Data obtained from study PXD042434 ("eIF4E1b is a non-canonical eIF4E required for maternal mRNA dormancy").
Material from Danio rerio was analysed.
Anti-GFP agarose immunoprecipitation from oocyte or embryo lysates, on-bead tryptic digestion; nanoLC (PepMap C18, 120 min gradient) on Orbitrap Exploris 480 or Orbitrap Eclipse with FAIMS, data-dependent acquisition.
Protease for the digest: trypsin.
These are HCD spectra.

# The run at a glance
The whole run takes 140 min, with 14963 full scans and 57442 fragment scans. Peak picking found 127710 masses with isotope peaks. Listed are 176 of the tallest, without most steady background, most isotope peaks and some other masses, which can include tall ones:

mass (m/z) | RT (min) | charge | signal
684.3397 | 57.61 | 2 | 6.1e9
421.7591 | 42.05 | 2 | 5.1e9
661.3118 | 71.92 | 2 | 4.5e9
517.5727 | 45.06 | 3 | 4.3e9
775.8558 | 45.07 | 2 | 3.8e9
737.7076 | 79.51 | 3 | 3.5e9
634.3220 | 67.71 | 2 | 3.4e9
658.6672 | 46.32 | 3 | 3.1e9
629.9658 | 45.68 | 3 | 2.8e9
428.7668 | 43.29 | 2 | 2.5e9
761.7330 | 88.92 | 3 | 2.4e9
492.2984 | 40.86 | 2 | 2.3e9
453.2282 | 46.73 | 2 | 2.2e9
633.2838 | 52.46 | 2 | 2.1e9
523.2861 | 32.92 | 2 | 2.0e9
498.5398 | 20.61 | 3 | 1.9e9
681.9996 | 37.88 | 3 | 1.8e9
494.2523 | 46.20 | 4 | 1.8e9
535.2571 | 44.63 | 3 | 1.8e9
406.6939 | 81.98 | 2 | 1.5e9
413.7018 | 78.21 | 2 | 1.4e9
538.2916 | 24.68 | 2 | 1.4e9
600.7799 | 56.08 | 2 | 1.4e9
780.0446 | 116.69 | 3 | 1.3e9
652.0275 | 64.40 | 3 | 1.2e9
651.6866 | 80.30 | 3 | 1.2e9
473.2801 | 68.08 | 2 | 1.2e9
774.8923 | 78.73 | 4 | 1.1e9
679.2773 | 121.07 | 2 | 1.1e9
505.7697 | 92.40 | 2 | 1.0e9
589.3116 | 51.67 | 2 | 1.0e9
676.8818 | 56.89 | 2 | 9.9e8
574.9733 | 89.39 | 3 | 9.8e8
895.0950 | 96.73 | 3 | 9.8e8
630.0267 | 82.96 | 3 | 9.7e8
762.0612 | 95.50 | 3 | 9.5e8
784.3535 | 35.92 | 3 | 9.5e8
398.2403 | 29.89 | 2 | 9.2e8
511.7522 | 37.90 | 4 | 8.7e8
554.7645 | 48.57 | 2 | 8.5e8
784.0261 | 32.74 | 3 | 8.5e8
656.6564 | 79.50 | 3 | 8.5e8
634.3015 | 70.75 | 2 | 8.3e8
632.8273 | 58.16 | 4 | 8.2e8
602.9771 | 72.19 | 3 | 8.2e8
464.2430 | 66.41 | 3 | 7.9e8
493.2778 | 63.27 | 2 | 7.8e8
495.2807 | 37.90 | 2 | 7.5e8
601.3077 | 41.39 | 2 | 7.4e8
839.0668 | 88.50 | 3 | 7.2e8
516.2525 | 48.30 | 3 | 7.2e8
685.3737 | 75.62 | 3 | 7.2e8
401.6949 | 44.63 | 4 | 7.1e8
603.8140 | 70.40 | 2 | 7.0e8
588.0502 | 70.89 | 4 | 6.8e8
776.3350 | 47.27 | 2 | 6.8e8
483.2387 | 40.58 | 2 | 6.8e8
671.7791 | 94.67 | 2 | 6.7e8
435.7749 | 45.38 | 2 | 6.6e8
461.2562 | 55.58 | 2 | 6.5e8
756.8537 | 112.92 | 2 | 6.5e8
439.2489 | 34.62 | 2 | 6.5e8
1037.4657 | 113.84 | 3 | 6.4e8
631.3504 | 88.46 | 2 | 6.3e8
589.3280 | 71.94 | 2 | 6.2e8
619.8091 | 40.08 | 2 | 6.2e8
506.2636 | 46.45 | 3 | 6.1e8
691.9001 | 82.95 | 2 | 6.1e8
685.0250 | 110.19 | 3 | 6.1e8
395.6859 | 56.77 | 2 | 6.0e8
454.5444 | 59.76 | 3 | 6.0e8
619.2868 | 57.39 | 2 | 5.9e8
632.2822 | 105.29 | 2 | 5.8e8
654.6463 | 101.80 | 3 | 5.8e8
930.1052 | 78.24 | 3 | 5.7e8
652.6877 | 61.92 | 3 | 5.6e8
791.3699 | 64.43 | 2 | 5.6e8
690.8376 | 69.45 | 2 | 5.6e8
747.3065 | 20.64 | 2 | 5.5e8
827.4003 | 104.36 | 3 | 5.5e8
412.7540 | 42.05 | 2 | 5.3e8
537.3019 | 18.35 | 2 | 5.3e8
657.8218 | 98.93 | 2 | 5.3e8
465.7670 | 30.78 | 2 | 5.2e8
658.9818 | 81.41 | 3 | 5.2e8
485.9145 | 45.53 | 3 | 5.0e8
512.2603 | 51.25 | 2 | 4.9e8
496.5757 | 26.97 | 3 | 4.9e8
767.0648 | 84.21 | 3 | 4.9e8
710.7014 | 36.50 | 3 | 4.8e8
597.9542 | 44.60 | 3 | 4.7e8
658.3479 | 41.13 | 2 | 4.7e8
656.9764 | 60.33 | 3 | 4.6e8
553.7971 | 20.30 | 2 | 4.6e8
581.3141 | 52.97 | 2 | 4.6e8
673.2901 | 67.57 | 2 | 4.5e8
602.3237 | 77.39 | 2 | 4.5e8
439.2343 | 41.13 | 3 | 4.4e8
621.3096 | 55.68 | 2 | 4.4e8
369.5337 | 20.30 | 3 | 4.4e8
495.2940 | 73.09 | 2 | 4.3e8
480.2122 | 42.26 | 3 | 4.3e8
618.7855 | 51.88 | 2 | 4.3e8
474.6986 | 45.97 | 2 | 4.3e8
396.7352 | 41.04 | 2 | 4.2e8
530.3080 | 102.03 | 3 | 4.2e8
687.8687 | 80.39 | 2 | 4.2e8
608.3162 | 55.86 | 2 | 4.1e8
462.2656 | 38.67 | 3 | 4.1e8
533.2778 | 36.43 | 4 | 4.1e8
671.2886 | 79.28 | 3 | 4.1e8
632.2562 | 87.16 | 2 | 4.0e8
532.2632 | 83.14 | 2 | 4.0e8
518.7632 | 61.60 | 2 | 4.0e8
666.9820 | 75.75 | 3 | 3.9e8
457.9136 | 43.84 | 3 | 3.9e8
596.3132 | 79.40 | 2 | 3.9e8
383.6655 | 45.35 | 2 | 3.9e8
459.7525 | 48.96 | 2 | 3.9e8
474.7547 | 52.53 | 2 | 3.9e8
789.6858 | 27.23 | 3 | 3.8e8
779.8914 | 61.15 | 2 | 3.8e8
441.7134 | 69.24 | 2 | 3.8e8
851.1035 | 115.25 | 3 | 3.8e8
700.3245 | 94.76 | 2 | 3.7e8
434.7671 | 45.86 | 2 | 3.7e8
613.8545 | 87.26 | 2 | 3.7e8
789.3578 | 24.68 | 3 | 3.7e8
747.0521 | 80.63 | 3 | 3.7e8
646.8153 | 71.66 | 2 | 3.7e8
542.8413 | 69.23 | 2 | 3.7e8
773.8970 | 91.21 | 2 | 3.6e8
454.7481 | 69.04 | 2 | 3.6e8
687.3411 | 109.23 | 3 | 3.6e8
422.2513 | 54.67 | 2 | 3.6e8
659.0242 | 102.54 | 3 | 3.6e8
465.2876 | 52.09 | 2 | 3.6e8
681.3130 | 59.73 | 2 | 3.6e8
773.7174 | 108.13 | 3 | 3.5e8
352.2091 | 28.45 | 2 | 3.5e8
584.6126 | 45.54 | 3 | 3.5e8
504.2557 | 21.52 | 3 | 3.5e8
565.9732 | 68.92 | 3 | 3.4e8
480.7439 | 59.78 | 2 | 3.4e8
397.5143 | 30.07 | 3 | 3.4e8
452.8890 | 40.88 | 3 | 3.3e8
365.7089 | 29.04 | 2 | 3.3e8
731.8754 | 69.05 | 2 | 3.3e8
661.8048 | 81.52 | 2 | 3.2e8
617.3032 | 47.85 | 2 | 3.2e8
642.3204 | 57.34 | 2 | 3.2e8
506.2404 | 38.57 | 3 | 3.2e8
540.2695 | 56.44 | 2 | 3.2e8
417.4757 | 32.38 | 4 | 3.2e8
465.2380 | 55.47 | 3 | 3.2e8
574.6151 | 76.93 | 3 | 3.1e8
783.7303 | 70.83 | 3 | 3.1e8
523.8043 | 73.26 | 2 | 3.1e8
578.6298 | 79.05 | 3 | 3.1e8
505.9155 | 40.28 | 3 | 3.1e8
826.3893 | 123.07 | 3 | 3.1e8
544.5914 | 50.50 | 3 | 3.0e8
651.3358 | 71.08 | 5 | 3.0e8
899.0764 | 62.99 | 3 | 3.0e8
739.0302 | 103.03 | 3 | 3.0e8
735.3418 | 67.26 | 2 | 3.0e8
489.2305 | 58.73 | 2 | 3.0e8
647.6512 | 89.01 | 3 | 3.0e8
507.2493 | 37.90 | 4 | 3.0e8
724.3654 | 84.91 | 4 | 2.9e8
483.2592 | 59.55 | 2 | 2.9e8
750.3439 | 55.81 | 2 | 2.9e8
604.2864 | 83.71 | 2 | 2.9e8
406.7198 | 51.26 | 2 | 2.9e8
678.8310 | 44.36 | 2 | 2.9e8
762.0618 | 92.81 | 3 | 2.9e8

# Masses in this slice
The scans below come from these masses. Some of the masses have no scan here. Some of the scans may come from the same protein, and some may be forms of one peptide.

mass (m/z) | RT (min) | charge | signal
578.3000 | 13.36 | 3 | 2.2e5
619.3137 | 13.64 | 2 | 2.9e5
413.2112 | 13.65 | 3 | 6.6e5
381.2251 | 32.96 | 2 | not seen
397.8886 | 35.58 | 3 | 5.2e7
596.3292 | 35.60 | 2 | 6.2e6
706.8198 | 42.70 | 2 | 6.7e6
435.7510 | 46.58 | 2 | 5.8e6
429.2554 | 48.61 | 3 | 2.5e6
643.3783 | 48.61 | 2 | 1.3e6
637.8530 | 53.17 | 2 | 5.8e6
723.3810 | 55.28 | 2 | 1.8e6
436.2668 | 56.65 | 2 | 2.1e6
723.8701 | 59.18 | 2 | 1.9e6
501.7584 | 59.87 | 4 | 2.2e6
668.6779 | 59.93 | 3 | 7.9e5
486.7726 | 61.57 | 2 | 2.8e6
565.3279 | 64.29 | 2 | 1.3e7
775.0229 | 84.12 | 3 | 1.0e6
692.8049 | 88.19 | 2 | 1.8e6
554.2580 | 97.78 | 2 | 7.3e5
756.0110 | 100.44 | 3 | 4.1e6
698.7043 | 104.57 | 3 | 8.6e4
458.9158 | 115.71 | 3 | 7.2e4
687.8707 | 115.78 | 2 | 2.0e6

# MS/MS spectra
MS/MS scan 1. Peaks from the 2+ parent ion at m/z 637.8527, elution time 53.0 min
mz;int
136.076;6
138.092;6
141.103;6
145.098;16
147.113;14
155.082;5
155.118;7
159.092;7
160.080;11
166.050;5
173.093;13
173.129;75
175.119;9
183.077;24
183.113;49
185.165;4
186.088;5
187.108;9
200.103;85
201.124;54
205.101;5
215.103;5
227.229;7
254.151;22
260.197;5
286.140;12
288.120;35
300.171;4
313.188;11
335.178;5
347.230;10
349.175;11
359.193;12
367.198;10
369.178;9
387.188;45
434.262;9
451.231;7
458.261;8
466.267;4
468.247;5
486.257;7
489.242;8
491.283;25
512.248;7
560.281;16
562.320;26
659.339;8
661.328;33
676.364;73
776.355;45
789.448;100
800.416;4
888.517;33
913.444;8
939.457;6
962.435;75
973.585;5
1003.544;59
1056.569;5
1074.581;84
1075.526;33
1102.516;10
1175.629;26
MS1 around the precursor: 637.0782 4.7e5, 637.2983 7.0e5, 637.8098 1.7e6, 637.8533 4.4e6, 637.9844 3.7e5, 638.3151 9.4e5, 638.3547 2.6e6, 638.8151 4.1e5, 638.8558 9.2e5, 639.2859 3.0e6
Plausible peptides:
- VTADVINAGSSLK | 99%
Explained peaks: 147.113: y1, 260.197: y2, 347.230: y3, 434.262: y4, 491.283: y5, 562.320: y6, 676.364: y7, 789.448: y8, 888.517: y9, 1003.544: y10, 1074.581: y11, 1175.629: y12, 201.124: b2, 387.188: b4, 486.257: b5, 659.339: y7-NH3, 1056.569: y11-H2O, 183.113: b2-H2O, 254.151: b3-H2O, 369.178: b4-H2O, 468.247: b5-H2O, 173.129: a2, 359.193: a4, 458.261: a5, 145.098: internal TA-CO, 155.082: internal TA-H2O, 173.093: internal TA, 186.088: internal NA, 187.108: internal DV-CO, 215.103: internal DV, 286.140: internal ADV, 288.120: internal TAD

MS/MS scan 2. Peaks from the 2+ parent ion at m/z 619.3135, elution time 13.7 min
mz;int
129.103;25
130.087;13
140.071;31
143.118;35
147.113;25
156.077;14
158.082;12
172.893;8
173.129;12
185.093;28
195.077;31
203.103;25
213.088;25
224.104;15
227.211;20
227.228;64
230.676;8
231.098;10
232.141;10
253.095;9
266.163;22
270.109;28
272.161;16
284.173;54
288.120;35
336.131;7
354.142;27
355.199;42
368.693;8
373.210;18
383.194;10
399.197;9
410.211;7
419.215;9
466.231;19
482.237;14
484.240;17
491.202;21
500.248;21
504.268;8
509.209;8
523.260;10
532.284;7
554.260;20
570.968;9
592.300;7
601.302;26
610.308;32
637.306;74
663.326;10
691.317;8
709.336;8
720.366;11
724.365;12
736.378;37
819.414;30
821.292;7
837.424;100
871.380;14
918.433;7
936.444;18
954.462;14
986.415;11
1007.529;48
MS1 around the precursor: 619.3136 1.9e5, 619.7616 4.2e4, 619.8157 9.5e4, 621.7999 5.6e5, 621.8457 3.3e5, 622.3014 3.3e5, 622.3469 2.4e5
Plausible peptides:
- ETGITVHTDHK | 99%
Explained peaks: 147.113: y1, 284.173: y2, 399.197: y3, 500.248: y4, 637.306: y5, 736.378: y6, 368.693: y6 2+, 837.424: y7, 419.215: y7 2+, 1007.529: y9, 504.268: y9 2+, 231.098: b2, 288.120: b3, 954.462: b9, 129.103: y1-H2O, 130.087: y1-NH3, 266.163: y2-H2O, 482.237: y4-H2O, 819.414: y7-H2O, 410.211: y7-H2O 2+, 213.088: b2-H2O, 270.109: b3-H2O, 383.194: b4-H2O, 484.240: b5-H2O, 720.366: b7-H2O, 936.444: b9-H2O, 203.103: a2, 610.308: p-H2O 2+, 253.095: internal DH, 272.161: internal TGI, 336.131: internal HTD-H2O, 354.142: internal HTD, 373.210: internal TGIT, 491.202: internal HTDH

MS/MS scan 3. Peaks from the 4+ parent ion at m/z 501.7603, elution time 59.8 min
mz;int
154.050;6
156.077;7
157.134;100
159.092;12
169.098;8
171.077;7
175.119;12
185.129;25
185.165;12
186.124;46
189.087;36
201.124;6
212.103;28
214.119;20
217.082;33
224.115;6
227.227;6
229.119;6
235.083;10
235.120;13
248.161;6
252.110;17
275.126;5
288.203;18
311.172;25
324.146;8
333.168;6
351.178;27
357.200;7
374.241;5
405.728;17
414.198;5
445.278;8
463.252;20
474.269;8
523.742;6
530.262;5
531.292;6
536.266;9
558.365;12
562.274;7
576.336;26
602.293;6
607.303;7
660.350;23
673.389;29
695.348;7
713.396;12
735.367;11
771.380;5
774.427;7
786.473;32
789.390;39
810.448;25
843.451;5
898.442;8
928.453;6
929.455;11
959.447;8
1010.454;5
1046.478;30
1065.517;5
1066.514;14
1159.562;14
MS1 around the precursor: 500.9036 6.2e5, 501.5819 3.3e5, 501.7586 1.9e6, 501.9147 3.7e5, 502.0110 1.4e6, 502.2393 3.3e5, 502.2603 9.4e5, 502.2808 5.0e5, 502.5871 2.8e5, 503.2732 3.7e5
Plausible peptides:
- ALVNHPNVISC[+45.9877]PHLGASTK | 90%
Explained peaks: 248.161: y2, 463.252: y5, 576.336: y6, 713.396: y7, 357.200: y7 2+, 810.448: y8, 405.728: y8 2+, 959.447: y9, 1046.478: y10, 523.742: y10 2+, 1159.562: y11, 735.367: y14 2+, 536.266: y15 3+, 607.303: y17 3+, 185.129: b2, 929.455: b18 2+, 157.134: a2, 311.172: internal PNV, 351.178: internal VNH

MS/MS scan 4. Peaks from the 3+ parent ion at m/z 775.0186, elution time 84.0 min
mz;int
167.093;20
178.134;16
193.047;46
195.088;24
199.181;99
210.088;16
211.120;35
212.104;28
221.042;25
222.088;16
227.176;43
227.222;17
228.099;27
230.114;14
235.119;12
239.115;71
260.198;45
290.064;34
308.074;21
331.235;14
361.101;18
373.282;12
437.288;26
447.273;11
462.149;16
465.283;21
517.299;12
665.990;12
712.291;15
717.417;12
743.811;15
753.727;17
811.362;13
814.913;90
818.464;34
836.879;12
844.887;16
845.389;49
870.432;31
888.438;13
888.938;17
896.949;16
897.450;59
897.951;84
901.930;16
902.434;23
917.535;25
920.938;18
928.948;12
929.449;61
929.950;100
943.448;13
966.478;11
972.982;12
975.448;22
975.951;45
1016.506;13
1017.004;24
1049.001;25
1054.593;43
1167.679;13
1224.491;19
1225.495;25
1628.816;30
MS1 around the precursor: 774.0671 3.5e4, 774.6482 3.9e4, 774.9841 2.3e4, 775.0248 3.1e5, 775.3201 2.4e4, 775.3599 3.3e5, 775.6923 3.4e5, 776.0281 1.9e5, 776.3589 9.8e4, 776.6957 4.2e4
Plausible peptides:
- AC[+45.9877]SASTQPC[+45.9877]SQLHVTSLGEALK | 90%
Explained peaks: 260.198: y2, 331.235: y3, 517.299: y5, 717.417: y7, 818.464: y8, 917.535: y9, 1054.593: y10, 1167.679: y11, 1628.816: y15, 814.913: y15 2+, 972.982: y18 2+, 221.042: b2, 308.074: b3, 870.432: y16-NH3 2+, 290.064: b3-H2O, 361.101: b4-H2O, 193.047: a2, 462.149: internal QPC[+45.9877]S, 712.291: internal PC[+45.9877]SQLH

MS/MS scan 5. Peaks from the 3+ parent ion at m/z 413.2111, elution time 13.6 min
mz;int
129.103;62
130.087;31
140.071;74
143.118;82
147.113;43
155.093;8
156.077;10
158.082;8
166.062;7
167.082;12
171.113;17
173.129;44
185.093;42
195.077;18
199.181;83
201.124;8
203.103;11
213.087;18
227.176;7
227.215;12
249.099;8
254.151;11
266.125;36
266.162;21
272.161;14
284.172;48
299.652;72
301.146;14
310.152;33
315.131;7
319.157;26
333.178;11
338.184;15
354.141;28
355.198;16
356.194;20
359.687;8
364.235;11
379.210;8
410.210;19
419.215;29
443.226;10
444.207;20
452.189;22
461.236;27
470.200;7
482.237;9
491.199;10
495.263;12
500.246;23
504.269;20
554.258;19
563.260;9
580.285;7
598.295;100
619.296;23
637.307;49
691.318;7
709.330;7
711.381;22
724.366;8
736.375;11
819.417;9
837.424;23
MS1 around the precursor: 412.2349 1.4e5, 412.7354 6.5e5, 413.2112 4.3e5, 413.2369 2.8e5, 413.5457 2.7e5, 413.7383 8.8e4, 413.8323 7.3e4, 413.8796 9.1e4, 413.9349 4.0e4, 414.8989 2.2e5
Same neutral mass as scan 2, at another charge and at about the same time. The peaks in common include scan 2's y1, y2, y4, y5, y6, y7, y7 2+ and y9 2+.
Plausible peptides:
- ETGITVHTDHK | 99%
Explained peaks: 147.113: y1, 284.172: y2, 500.246: y4, 637.307: y5, 319.157: y5 2+, 736.375: y6, 837.424: y7, 419.215: y7 2+, 504.269: y9 2+, 129.103: y1-H2O, 130.087: y1-NH3, 266.162: y2-H2O, 482.237: y4-H2O, 619.296: y5-H2O, 310.152: y5-H2O 2+, 359.687: y6-H2O 2+, 819.417: y7-H2O, 410.210: y7-H2O 2+, 495.263: y9-H2O 2+, 213.087: b2-H2O, 203.103: a2, 254.151: internal TGI-H2O, 272.161: internal TGI, 338.184: internal TVH, 354.141: internal HTD, 491.199: internal HTDH
Probable second peptide in the scan: ILHQEGK, 2+, precursor 412.74. Ions: 227.176: b2, 333.178: y3, 364.235: b3, 461.236: y4, 598.295: y5, 711.381: y6

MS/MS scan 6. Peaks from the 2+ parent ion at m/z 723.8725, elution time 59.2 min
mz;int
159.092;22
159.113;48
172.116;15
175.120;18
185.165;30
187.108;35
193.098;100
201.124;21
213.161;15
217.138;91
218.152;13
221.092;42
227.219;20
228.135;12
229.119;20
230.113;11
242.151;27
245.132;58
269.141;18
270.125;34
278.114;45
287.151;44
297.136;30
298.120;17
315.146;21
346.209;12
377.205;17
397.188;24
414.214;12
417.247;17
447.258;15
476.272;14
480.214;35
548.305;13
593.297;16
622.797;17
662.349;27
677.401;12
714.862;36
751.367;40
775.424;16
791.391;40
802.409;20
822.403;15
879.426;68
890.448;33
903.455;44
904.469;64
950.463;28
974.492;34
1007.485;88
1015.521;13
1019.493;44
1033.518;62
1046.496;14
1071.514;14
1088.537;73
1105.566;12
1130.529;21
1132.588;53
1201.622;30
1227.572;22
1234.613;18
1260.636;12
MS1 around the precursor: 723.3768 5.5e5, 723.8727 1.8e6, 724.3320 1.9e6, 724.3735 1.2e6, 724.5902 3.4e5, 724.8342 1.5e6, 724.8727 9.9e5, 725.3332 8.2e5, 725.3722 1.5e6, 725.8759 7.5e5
Plausible peptides:
- QWVELENTTQAK | 90%
Explained peaks: 218.152: y2, 346.209: y3, 447.258: y4, 548.305: y5, 662.349: y6, 791.391: y7, 904.469: y8, 1033.518: y9, 1132.588: y10, 315.146: b2, 414.214: b3, 201.124: y2-NH3, 297.136: b2-H2O, 298.120: b2-NH3, 397.188: b3-NH3, 287.151: a2, 714.862: p-H2O 2+, 159.092: immonium W

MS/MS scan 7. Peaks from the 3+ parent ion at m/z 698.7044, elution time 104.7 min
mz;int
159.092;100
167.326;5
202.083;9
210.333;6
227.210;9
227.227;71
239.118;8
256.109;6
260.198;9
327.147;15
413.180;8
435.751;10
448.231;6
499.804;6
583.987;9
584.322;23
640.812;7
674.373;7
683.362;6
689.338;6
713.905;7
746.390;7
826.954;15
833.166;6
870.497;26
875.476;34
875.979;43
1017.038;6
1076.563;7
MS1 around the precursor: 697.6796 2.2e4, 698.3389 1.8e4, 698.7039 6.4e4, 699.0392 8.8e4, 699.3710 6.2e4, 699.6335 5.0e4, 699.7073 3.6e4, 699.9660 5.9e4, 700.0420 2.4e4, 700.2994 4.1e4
Plausible peptides:
- ASWPPEWLEKPVGEDILK | 90%
Explained peaks: 260.198: y2, 674.373: y6, 870.497: y8, 435.751: y8 2+, 499.804: y9 2+, 713.905: y12 2+, 826.954: y14 2+, 875.476: y15 2+, 583.987: y15 3+, 327.147: b3-H2O, 159.092: immonium W, 875.979: y15 2+ iso1

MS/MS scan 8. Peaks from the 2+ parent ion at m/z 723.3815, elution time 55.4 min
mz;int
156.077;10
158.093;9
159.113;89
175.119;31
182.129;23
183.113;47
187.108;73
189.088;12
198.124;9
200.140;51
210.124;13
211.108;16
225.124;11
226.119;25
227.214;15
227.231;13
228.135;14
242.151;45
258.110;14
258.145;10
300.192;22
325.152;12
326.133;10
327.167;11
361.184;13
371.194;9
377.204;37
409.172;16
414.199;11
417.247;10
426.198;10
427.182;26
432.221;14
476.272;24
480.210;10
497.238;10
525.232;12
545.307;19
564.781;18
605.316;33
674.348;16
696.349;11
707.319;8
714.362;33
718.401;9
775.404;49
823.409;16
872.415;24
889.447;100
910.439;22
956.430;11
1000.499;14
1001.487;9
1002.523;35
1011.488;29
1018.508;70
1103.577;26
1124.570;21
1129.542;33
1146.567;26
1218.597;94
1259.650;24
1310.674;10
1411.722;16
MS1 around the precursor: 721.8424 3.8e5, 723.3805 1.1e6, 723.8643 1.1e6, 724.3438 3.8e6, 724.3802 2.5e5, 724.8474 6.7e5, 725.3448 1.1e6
Plausible peptides:
- SVLQENGIEVTEK | 99%
Explained peaks: 377.204: y3, 476.272: y4, 605.316: y5, 718.401: y6, 1018.508: y9, 1146.567: y10, 1259.650: y11, 187.108: b2, 300.192: b3, 258.145: y2-H2O, 1000.499: y9-H2O, 1001.487: y9-NH3, 1129.542: y10-NH3, 564.781: y10-H2O 2+, 159.113: a2, 371.194: internal LQE, 414.199: internal ENGI

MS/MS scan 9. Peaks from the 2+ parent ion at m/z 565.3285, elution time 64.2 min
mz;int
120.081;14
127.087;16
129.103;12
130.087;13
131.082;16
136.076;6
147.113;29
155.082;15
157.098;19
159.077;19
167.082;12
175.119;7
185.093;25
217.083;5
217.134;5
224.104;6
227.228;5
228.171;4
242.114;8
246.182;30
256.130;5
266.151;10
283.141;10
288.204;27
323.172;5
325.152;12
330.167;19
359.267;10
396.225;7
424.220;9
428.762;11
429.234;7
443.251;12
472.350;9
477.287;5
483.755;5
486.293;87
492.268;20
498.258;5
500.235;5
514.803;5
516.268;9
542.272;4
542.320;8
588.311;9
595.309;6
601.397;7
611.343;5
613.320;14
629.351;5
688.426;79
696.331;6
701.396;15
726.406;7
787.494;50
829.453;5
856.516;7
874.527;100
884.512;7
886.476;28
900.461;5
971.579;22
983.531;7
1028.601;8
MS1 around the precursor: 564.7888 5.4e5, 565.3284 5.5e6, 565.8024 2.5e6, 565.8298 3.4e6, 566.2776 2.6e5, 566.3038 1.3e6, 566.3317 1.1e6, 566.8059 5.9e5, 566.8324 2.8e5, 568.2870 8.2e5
Plausible peptides:
- TGPSVSELIVK | 99%
Explained peaks: 147.113: y1, 246.182: y2, 359.267: y3, 472.350: y4, 601.397: y5, 688.426: y6, 787.494: y7, 874.527: y8, 971.579: y9, 486.293: y9 2+, 1028.601: y10, 514.803: y10 2+, 159.077: b2, 256.130: b3, 129.103: y1-H2O, 130.087: y1-NH3, 228.171: y2-H2O, 856.516: y8-H2O, 428.762: y8-H2O 2+, 477.287: y9-H2O 2+, 325.152: b4-H2O, 424.220: b5-H2O, 131.082: a2, 127.087: internal GP-CO, 155.082: internal GP, 157.098: internal PS-CO, 167.082: internal PS-H2O, 185.093: internal PS, 217.083: internal SE, 224.104: internal GPS-H2O, 242.114: internal GPS, 330.167: internal SEL, 429.234: internal VSEL, 443.251: internal SELI, 500.235: internal PSVSE, 613.320: internal PSVSEL
Probable second peptide in the scan: FPGQLNADLR, 2+, precursor 565.80. Ions: 175.119: y1, 288.204: y2, 588.311: y5, 701.396: y6, 829.453: y7, 886.476: y8, 983.531: y9

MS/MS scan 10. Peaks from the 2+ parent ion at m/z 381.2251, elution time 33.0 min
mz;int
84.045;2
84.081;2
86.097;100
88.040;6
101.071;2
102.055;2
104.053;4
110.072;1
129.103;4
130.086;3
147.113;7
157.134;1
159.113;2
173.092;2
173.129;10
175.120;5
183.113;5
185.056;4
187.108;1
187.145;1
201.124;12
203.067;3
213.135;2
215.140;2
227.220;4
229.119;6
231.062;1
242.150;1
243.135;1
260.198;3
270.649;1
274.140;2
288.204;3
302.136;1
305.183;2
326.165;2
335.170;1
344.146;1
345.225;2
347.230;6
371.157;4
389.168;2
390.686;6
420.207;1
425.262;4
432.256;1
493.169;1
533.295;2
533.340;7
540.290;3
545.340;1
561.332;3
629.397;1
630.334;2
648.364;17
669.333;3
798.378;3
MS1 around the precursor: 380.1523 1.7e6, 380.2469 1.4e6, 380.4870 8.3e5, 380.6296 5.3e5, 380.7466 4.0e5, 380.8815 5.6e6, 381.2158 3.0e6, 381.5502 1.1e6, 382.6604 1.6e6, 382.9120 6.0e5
Plausible peptides:
- IDSVSLK | 75%
- something else | 25%
Explained peaks: 147.113: y1, 260.198: y2, 347.230: y3, 648.364: y6, 229.119: b2, 129.103: y1-H2O, 130.086: y1-NH3, 215.140: y4-NH3 2+, 201.124: a2, 159.113: internal SV-CO, 185.056: internal DS-H2O, 187.108: internal SV, 203.067: internal DS, 274.140: internal SVS, 302.136: internal DSV, 389.168: internal DSVS, 84.081: immonium K-NH3, 86.097: immonium L/I, 88.040: immonium D
Probable second peptide in the scan: DDIEEDHLR, 3+, precursor 381.18. Ions: 175.120: y1, 231.062: b2, 288.204: y2, 344.146: b3, 425.262: y3, 540.290: y4, 669.333: y5, 798.378: y6

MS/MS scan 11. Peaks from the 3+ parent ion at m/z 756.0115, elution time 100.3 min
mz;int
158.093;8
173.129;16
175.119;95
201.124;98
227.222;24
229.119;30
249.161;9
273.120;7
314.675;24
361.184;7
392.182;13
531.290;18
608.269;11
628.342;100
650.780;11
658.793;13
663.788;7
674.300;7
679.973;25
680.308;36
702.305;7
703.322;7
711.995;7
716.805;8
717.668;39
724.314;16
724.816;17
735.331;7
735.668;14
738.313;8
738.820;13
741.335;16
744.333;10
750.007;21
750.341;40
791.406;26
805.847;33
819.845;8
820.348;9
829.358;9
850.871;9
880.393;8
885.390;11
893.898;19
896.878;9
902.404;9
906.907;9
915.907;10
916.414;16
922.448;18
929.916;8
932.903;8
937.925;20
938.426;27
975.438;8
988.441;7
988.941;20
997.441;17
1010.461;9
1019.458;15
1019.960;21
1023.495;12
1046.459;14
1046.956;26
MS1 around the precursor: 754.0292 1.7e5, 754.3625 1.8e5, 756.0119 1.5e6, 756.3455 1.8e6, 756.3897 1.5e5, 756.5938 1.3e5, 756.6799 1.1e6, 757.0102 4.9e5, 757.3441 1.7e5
Plausible peptides: none found

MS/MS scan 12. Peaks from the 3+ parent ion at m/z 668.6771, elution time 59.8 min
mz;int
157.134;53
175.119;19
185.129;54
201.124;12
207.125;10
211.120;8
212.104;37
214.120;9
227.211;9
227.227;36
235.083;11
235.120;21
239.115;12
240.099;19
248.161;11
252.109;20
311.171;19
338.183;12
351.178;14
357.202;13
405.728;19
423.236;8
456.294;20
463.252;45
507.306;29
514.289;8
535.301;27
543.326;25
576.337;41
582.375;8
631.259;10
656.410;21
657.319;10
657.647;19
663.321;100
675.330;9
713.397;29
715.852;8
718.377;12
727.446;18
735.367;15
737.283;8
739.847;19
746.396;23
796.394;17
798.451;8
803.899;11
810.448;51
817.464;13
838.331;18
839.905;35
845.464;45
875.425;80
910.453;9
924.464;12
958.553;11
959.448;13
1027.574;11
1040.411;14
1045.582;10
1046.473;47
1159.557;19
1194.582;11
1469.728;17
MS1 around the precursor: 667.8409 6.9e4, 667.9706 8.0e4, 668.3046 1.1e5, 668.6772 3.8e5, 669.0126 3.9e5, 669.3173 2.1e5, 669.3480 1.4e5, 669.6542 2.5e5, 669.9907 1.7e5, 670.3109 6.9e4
Same neutral mass as scan 3, at another charge and at about the same time. Recurring here: that scan's y7, y7 2+, y8, y8 2+, y9, y10, y11 and y14 2+.
Plausible peptides:
- ALVNHPNVISC[+45.9877]PHLGASTK | 90%
Explained peaks: 248.161: y2, 463.252: y5, 576.337: y6, 713.397: y7, 357.202: y7 2+, 810.448: y8, 405.728: y8 2+, 959.448: y9, 1046.473: y10, 1159.557: y11, 1469.728: y14, 735.367: y14 2+, 803.899: y15 2+, 910.453: y17 2+, 185.129: b2, 535.301: b5, 746.396: b7, 845.464: b8, 423.236: b8 2+, 958.553: b9, 1045.582: b10, 1194.582: b11, 1027.574: b10-H2O, 514.289: b10-H2O 2+, 157.134: a2, 507.306: a5, 817.464: a8, 201.124: internal IS, 207.125: internal HP-CO, 212.104: internal PN, 214.120: internal VN, 235.120: internal HP, 252.109: internal NH, 311.171: internal PNV, 351.178: internal VNH

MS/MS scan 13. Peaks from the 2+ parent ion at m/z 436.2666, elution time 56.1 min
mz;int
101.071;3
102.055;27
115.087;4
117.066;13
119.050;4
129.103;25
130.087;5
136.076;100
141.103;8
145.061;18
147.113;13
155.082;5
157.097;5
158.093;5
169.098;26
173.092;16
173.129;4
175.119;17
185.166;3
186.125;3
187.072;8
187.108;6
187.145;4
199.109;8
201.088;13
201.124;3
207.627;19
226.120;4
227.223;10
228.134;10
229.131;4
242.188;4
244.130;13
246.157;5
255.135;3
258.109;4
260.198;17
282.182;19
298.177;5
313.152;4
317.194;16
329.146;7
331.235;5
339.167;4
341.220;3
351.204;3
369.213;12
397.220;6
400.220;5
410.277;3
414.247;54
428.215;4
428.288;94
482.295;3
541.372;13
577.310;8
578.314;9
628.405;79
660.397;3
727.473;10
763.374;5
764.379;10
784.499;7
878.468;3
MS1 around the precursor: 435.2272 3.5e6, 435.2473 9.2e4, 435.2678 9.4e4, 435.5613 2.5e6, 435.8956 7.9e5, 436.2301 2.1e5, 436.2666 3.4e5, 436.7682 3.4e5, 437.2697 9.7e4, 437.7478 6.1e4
Plausible peptides:
- SGVSLPALK | 99%
Explained peaks: 147.113: y1, 260.198: y2, 331.235: y3, 428.288: y4, 541.372: y5, 628.405: y6, 727.473: y7, 784.499: y8, 145.061: b2, 244.130: b3, 129.103: y1-H2O, 130.087: y1-NH3, 242.188: y2-H2O, 410.277: y4-H2O, 226.120: b3-H2O, 313.152: b4-H2O, 117.066: a2, 282.182: internal LPA, 298.177: internal SLP, 369.213: internal SLPA
Probable second peptide in the scan: AEAGVLGEYPAAR, 3+, precursor 435.23. Ions: 175.119: y1, 201.088: b2, 246.157: y2, 317.194: y3, 329.146: b4, 414.247: y4, 428.215: b5, 577.310: y5, 763.374: y7

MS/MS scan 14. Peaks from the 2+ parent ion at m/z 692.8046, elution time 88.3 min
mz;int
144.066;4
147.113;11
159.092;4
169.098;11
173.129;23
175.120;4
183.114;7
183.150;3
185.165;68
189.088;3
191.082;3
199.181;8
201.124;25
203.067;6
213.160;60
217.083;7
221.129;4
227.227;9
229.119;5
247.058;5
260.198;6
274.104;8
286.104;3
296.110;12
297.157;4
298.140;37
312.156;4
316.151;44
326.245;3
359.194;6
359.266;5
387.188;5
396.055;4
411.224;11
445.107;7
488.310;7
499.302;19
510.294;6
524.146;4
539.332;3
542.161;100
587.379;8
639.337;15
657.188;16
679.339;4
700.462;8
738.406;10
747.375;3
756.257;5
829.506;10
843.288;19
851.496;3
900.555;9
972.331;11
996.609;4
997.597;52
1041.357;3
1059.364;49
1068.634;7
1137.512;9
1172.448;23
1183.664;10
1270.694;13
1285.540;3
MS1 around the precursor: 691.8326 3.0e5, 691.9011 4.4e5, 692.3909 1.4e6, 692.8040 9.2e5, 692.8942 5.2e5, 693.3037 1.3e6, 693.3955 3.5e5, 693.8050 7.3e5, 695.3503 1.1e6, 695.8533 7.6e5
Plausible peptides:
- VLISESVDPC[+45.9877]C[+45.9877]K | 90%
Explained peaks: 147.113: y1, 296.110: y2, 445.107: y3, 542.161: y4, 657.188: y5, 756.257: y6, 843.288: y7, 972.331: y8, 1059.364: y9, 1172.448: y10, 1285.540: y11, 213.160: b2, 326.245: b3, 524.146: y4-H2O, 1041.357: y9-H2O, 185.165: a2, 173.129: internal IS-CO, 183.114: internal IS-H2O, 189.088: internal SE-CO, 201.124: internal IS, 217.083: internal SE, 247.058: internal PC[+45.9877], 298.140: internal ESV-H2O, 312.156: internal VDP, 316.151: internal ESV, 396.055: internal PC[+45.9877]C[+45.9877]

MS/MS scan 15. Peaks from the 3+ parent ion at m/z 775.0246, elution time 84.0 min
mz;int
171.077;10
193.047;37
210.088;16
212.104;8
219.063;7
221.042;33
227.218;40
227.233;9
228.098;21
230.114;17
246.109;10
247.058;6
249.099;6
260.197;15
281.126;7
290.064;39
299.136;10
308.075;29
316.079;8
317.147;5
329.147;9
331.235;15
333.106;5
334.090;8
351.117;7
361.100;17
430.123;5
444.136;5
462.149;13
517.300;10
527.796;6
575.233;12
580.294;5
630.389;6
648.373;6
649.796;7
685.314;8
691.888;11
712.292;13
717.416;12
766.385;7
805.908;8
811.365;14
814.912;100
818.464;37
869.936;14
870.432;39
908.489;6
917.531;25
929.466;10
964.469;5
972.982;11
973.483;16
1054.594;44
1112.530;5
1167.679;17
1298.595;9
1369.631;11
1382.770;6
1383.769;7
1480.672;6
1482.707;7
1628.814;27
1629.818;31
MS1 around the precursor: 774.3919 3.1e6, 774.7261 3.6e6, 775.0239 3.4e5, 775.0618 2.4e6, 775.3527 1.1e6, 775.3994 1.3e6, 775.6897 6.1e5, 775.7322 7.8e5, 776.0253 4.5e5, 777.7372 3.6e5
Same precursor as scan 4 and at about the same time. Shared peaks include that scan's y7, y8, y9, y10, y11, y15, y15 2+ and y18 2+.
Plausible peptides:
- AC[+45.9877]SASTQPC[+45.9877]SQLHVTSLGEALK | 90%
Explained peaks: 260.197: y2, 331.235: y3, 517.300: y5, 630.389: y6, 717.416: y7, 818.464: y8, 917.531: y9, 1054.594: y10, 527.796: y10 2+, 1167.679: y11, 648.373: y12 2+, 1382.770: y13, 691.888: y13 2+, 766.385: y14 2+, 1628.814: y15, 814.912: y15 2+, 929.466: y17 2+, 972.982: y18 2+, 221.042: b2, 308.075: b3, 805.908: y15-H2O 2+, 869.936: y16-H2O 2+, 870.432: y16-NH3 2+, 964.469: y18-NH3 2+, 290.064: b3-H2O, 361.100: b4-H2O, 193.047: a2, 212.104: internal TQ-H2O, 219.063: internal PC[+45.9877]-CO, 228.098: internal SAS-H2O, 230.114: internal TQ, 246.109: internal SAS, 247.058: internal PC[+45.9877], 299.136: internal STQ-H2O, 316.079: internal PC[+45.9877]S-H2O, 317.147: internal STQ, 334.090: internal PC[+45.9877]S, 462.149: internal QPC[+45.9877]S, 575.233: internal PC[+45.9877]SQL, 712.292: internal PC[+45.9877]SQLH, 973.483: y18 2+ iso1, 1383.769: y13 iso1, 1629.818: y15 iso1

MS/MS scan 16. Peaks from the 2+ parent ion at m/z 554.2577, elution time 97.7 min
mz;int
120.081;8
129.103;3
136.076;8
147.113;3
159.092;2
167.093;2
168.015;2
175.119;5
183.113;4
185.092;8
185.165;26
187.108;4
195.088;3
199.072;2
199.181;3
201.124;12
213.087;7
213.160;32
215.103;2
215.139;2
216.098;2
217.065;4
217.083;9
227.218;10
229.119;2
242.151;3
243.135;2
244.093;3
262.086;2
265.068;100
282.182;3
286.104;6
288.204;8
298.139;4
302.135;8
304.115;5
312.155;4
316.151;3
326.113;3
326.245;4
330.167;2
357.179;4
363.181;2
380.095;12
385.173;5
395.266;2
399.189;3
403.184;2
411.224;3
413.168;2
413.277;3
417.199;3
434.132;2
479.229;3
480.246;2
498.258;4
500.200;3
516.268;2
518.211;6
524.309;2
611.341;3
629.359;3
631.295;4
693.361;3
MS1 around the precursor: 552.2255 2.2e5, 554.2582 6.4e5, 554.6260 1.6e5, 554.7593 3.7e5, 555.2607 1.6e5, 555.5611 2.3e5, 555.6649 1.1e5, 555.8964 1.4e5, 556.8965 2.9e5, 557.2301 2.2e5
Compared with scan 14, the neutral mass is about 277.09 Da lighter. The peaks in common include that scan's b2 and b3. Shifted by that mass: that scan's y3 to 168.015 (y1 here), y4 to 265.068 (y2 here), y5 to 380.095 (y3 here).
Plausible peptides:
- VLISESVDPC[+45.9877] | 90%
Explained peaks: 168.015: y1, 265.068: y2, 380.095: y3, 213.160: b2, 326.245: b3, 413.277: b4, 395.266: b4-H2O, 524.309: b5-H2O, 611.341: b6-H2O, 185.165: a2, 183.113: internal IS-H2O, 185.092: internal DP-CO, 187.108: internal SV, 199.072: internal SE-H2O, 201.124: internal IS, 213.087: internal DP, 215.103: internal VD, 217.083: internal SE, 286.104: internal SES-H2O, 298.139: internal ESV-H2O, 302.135: internal SVD, 304.115: internal SES, 312.155: internal VDP, 316.151: internal ESV, 330.167: internal ISE, 399.189: internal SVDP, 403.184: internal SESV, 417.199: internal ISES

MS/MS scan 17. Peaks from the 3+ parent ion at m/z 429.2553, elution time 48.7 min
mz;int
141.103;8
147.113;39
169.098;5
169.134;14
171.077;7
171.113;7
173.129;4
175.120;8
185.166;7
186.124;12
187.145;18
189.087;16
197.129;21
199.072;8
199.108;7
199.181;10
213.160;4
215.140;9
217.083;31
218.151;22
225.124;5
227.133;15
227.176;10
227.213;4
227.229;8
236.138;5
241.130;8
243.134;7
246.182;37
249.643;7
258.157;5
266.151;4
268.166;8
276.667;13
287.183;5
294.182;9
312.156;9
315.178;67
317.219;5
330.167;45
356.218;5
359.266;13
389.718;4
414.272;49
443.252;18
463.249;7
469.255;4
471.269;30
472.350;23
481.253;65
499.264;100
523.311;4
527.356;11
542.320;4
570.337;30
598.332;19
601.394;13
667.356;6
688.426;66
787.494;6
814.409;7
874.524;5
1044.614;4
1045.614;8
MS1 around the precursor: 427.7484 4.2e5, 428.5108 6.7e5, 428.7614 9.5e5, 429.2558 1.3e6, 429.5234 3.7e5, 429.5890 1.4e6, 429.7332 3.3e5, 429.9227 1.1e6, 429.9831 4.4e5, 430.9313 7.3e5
Compared with scan 9, the neutral mass is about 156.10 Da heavier. Recurring here: that scan's y1, y2, y3, y4, y5, y6, y7 and y8. Shifted by that mass: that scan's b2 to 315.178 (b3 here).
Plausible peptides:
- RTGPSVSELIVK | 99%
Explained peaks: 147.113: y1, 246.182: y2, 359.266: y3, 472.350: y4, 601.394: y5, 688.426: y6, 787.494: y7, 874.524: y8, 258.157: b2, 315.178: b3, 499.264: b5, 598.332: b6, 814.409: b8, 241.130: b2-NH3, 481.253: b5-H2O, 667.356: b7-H2O, 287.183: a3, 471.269: a5, 570.337: a6, 185.166: internal IV-CO, 189.087: internal SE-CO, 199.072: internal SE-H2O, 199.181: internal LI-CO, 213.160: internal IV, 215.140: internal EL-CO, 217.083: internal SE, 225.124: internal EL-H2O, 227.176: internal LI, 243.134: internal EL, 312.156: internal SEL-H2O, 330.167: internal SEL, 356.218: internal ELI, 443.252: internal SELI

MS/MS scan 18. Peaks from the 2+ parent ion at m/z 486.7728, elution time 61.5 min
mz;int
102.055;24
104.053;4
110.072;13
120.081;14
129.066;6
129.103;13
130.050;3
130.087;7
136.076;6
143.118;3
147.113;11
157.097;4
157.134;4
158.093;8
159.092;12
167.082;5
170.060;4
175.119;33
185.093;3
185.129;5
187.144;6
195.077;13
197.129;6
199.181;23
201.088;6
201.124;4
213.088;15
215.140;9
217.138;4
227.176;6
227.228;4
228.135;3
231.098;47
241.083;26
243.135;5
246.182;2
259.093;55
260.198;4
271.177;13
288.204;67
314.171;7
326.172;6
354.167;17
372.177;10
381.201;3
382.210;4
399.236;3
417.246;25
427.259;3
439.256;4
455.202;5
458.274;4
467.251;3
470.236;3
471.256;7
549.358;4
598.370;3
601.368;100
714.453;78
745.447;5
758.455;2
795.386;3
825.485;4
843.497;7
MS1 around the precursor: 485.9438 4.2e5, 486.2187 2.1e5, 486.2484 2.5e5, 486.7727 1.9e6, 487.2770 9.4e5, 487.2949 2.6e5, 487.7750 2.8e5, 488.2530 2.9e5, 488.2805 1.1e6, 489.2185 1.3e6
Plausible peptides:
- EELIAEIR | 98%
Explained peaks: 175.119: y1, 288.204: y2, 417.246: y3, 601.368: y5, 714.453: y6, 843.497: y7, 259.093: b2, 372.177: b3, 158.093: y1-NH3, 271.177: y2-NH3, 399.236: y3-H2O, 471.256: y4-NH3, 825.485: y7-H2O, 241.083: b2-H2O, 354.167: b3-H2O, 467.251: b4-H2O, 102.055: a1, 231.098: a2, 157.134: internal IA-CO, 185.129: internal IA, 199.181: internal LI-CO, 201.088: internal AE, 215.140: internal EL-CO, 227.176: internal LI, 243.135: internal EL, 314.171: internal IAE, 427.259: internal ELIA

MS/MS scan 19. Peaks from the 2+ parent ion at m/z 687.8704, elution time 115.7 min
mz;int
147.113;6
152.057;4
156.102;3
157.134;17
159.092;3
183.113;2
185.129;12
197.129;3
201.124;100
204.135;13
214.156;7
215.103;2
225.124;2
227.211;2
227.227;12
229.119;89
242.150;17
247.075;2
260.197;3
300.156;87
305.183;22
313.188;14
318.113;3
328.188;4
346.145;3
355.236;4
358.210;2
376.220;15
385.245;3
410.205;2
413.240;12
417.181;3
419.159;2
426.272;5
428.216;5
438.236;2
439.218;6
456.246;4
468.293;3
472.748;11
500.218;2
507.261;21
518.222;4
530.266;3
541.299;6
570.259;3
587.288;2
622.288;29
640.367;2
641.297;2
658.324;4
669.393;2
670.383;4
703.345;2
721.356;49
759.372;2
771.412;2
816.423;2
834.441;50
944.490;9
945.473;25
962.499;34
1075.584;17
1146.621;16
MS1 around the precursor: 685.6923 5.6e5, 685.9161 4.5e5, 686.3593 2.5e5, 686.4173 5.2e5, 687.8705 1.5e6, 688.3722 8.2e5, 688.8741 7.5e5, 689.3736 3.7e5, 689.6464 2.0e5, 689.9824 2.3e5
Plausible peptides:
- DIALQIVDMATGK | 99%
Explained peaks: 147.113: y1, 204.135: y2, 305.183: y3, 376.220: y4, 507.261: y5, 622.288: y6, 721.356: y7, 834.441: y8, 962.499: y9, 1075.584: y10, 1146.621: y11, 229.119: b2, 300.156: b3, 413.240: b4, 541.299: b5, 358.210: y4-H2O, 703.345: y7-H2O, 816.423: y8-H2O, 944.490: y9-H2O, 945.473: y9-NH3, 472.748: y9-H2O 2+, 201.124: a2, 385.245: a4, 157.134: internal IA-CO, 185.129: internal IA, 214.156: internal LQ-CO, 215.103: internal VD, 242.150: internal LQ, 247.075: internal DM, 313.188: internal ALQ, 318.113: internal DMA, 328.188: internal IVD, 346.145: internal VDM, 355.236: internal LQI, 417.181: internal VDMA, 419.159: internal DMAT, 426.272: internal IALQ, 456.246: internal QIVD

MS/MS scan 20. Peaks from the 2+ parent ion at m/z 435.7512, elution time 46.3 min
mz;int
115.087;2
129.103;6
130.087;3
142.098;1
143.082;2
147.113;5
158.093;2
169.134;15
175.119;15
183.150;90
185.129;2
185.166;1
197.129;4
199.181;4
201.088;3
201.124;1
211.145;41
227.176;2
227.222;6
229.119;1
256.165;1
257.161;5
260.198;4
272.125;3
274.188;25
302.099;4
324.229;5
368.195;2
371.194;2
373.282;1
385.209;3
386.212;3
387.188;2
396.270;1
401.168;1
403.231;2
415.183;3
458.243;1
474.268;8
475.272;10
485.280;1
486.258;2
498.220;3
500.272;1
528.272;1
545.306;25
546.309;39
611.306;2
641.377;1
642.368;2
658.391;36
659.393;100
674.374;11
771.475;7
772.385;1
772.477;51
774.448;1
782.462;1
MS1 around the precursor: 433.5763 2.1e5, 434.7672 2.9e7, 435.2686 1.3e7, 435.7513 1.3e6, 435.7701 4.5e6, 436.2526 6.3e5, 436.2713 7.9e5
Plausible peptides:
- PVGEDILK | 30%
- something else | 70%
Explained peaks: 147.113: y1, 260.198: y2, 373.282: y3, 674.374: y6, 197.129: b2, 498.220: b5, 611.306: b6, 129.103: y1-H2O, 130.087: y1-NH3, 169.134: a2

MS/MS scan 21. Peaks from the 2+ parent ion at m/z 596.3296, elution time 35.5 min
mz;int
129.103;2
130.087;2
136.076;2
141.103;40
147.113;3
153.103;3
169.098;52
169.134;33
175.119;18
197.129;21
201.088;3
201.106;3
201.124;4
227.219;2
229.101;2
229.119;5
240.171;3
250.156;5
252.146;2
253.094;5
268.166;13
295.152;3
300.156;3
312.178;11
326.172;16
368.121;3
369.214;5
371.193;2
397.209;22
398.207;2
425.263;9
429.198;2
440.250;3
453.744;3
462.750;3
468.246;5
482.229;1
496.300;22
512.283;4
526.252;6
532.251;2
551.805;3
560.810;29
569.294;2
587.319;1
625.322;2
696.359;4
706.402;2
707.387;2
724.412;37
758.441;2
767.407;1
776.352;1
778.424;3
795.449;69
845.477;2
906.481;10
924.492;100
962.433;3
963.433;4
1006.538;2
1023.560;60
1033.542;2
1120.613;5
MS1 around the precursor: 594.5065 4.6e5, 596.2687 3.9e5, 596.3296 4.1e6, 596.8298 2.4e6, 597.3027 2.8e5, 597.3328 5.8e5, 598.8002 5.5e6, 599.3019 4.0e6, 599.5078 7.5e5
Plausible peptides:
- APVEAEVAIHR | 99%
Explained peaks: 175.119: y1, 312.178: y2, 425.263: y3, 496.300: y4, 724.412: y6, 795.449: y7, 924.492: y8, 462.750: y8 2+, 1023.560: y9, 512.283: y9 2+, 1120.613: y10, 560.810: y10 2+, 169.098: b2, 268.166: b3, 397.209: b4, 468.246: b5, 696.359: b7, 295.152: y2-NH3, 706.402: y6-H2O, 707.387: y6-NH3, 778.424: y7-NH3, 906.481: y8-H2O, 453.744: y8-H2O 2+, 1006.538: y9-NH3, 551.805: y10-H2O 2+, 250.156: b3-H2O, 141.103: a2, 240.171: a3, 369.214: a4, 440.250: a5, 587.319: p-H2O 2+, 169.134: internal PV-CO, 197.129: internal PV, 201.088: internal EA, 201.124: internal VE-CO, 229.119: internal VE, 300.156: internal VEA, 326.172: internal PVE, 371.193: internal AEVA, 429.198: internal VEAE, 526.252: internal PVEAE, 625.322: internal PVEAEV

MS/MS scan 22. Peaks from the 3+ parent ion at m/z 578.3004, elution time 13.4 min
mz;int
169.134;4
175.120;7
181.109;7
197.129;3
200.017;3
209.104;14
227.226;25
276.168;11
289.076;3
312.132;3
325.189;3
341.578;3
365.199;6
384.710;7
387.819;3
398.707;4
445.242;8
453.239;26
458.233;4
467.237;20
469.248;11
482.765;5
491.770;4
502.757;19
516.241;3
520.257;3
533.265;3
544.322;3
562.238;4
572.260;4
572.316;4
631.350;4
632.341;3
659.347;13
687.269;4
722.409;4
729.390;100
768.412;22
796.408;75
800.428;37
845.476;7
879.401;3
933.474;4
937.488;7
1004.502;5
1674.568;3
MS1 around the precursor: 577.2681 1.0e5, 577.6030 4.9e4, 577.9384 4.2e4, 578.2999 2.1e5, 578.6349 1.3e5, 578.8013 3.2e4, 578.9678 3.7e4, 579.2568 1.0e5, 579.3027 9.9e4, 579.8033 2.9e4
Plausible peptides:
- RSQSLSHHAPVQETR | 99%
Explained peaks: 175.120: y1, 276.168: y2, 533.265: y4, 632.341: y5, 729.390: y6, 365.199: y6 2+, 800.428: y7, 937.488: y8, 469.248: y8 2+, 572.316: b5, 659.347: b6, 796.408: b7, 398.707: b7 2+, 933.474: b8, 467.237: b8 2+, 1004.502: b9, 502.757: b9 2+, 516.241: y4-NH3, 458.233: b8-H2O 2+, 544.322: a5, 631.350: a6, 768.412: a7, 169.134: internal PV-CO, 181.109: internal HA-CO, 197.129: internal PV, 209.104: internal HA, 325.189: internal PVQ

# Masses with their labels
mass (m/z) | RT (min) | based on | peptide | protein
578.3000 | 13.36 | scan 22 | RSQSLSHHAPVQETR | cobll1b
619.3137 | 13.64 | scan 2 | ETGITVHTDHK | phgdh
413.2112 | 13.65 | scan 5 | ETGITVHTDHK | phgdh
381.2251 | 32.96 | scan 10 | IDSVSLK (uncertain) | cobll1b, if the peptide is right
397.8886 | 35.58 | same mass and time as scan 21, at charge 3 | APVEAEVAIHR | rps20
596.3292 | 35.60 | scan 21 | APVEAEVAIHR | rps20
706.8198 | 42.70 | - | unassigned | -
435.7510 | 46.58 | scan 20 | PVGEDILK (only a guess) | gstr, if the peptide is right
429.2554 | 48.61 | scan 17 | RTGPSVSELIVK | Histone H1 (Q503M9)
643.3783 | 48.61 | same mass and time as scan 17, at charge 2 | RTGPSVSELIVK | Histone H1 (Q503M9)
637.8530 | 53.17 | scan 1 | VTADVINAGSSLK | phgdh
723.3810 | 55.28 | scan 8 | SVLQENGIEVTEK | phgdh
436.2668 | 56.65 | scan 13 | SGVSLPALK | Histone H1 (Q503M9)
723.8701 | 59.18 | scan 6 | QWVELENTTQAK | -
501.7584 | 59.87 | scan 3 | ALVNHPNVISC[+45.9877]PHLGASTK | phgdh
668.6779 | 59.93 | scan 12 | ALVNHPNVISC[+45.9877]PHLGASTK | phgdh
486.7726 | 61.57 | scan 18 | EELIAEIR | phgdh
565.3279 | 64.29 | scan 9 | TGPSVSELIVK | Histone H1 (Q503M9)
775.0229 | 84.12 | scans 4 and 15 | AC[+45.9877]SASTQPC[+45.9877]SQLHVTSLGEALK | phgdh
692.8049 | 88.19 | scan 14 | VLISESVDPC[+45.9877]C[+45.9877]K | phgdh
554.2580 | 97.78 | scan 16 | VLISESVDPC[+45.9877] | phgdh
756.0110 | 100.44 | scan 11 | unassigned | -
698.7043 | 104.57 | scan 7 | ASWPPEWLEKPVGEDILK | gstr
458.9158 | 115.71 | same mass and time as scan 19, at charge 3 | DIALQIVDMATGK | phgdh
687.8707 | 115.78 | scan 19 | DIALQIVDMATGK | phgdh

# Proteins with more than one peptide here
- Scans 1, 2, 3, 4, 5, 8, 12, 14, 15, 16, 18 and 19: 9 peptides of D-3-phosphoglycerate dehydrogenase (phgdh, F1QEY8). These scans cover residues 9-33, 39-46, 59-71, 271-289, 298-310, 345-366 and 400-410 of its 528 residues.
- Scans 9, 13 and 17: 3 peptides of Histone H1 (zgc:110425, Q503M9). These scans cover residues 20-31 and 40-48 of its 195 residues.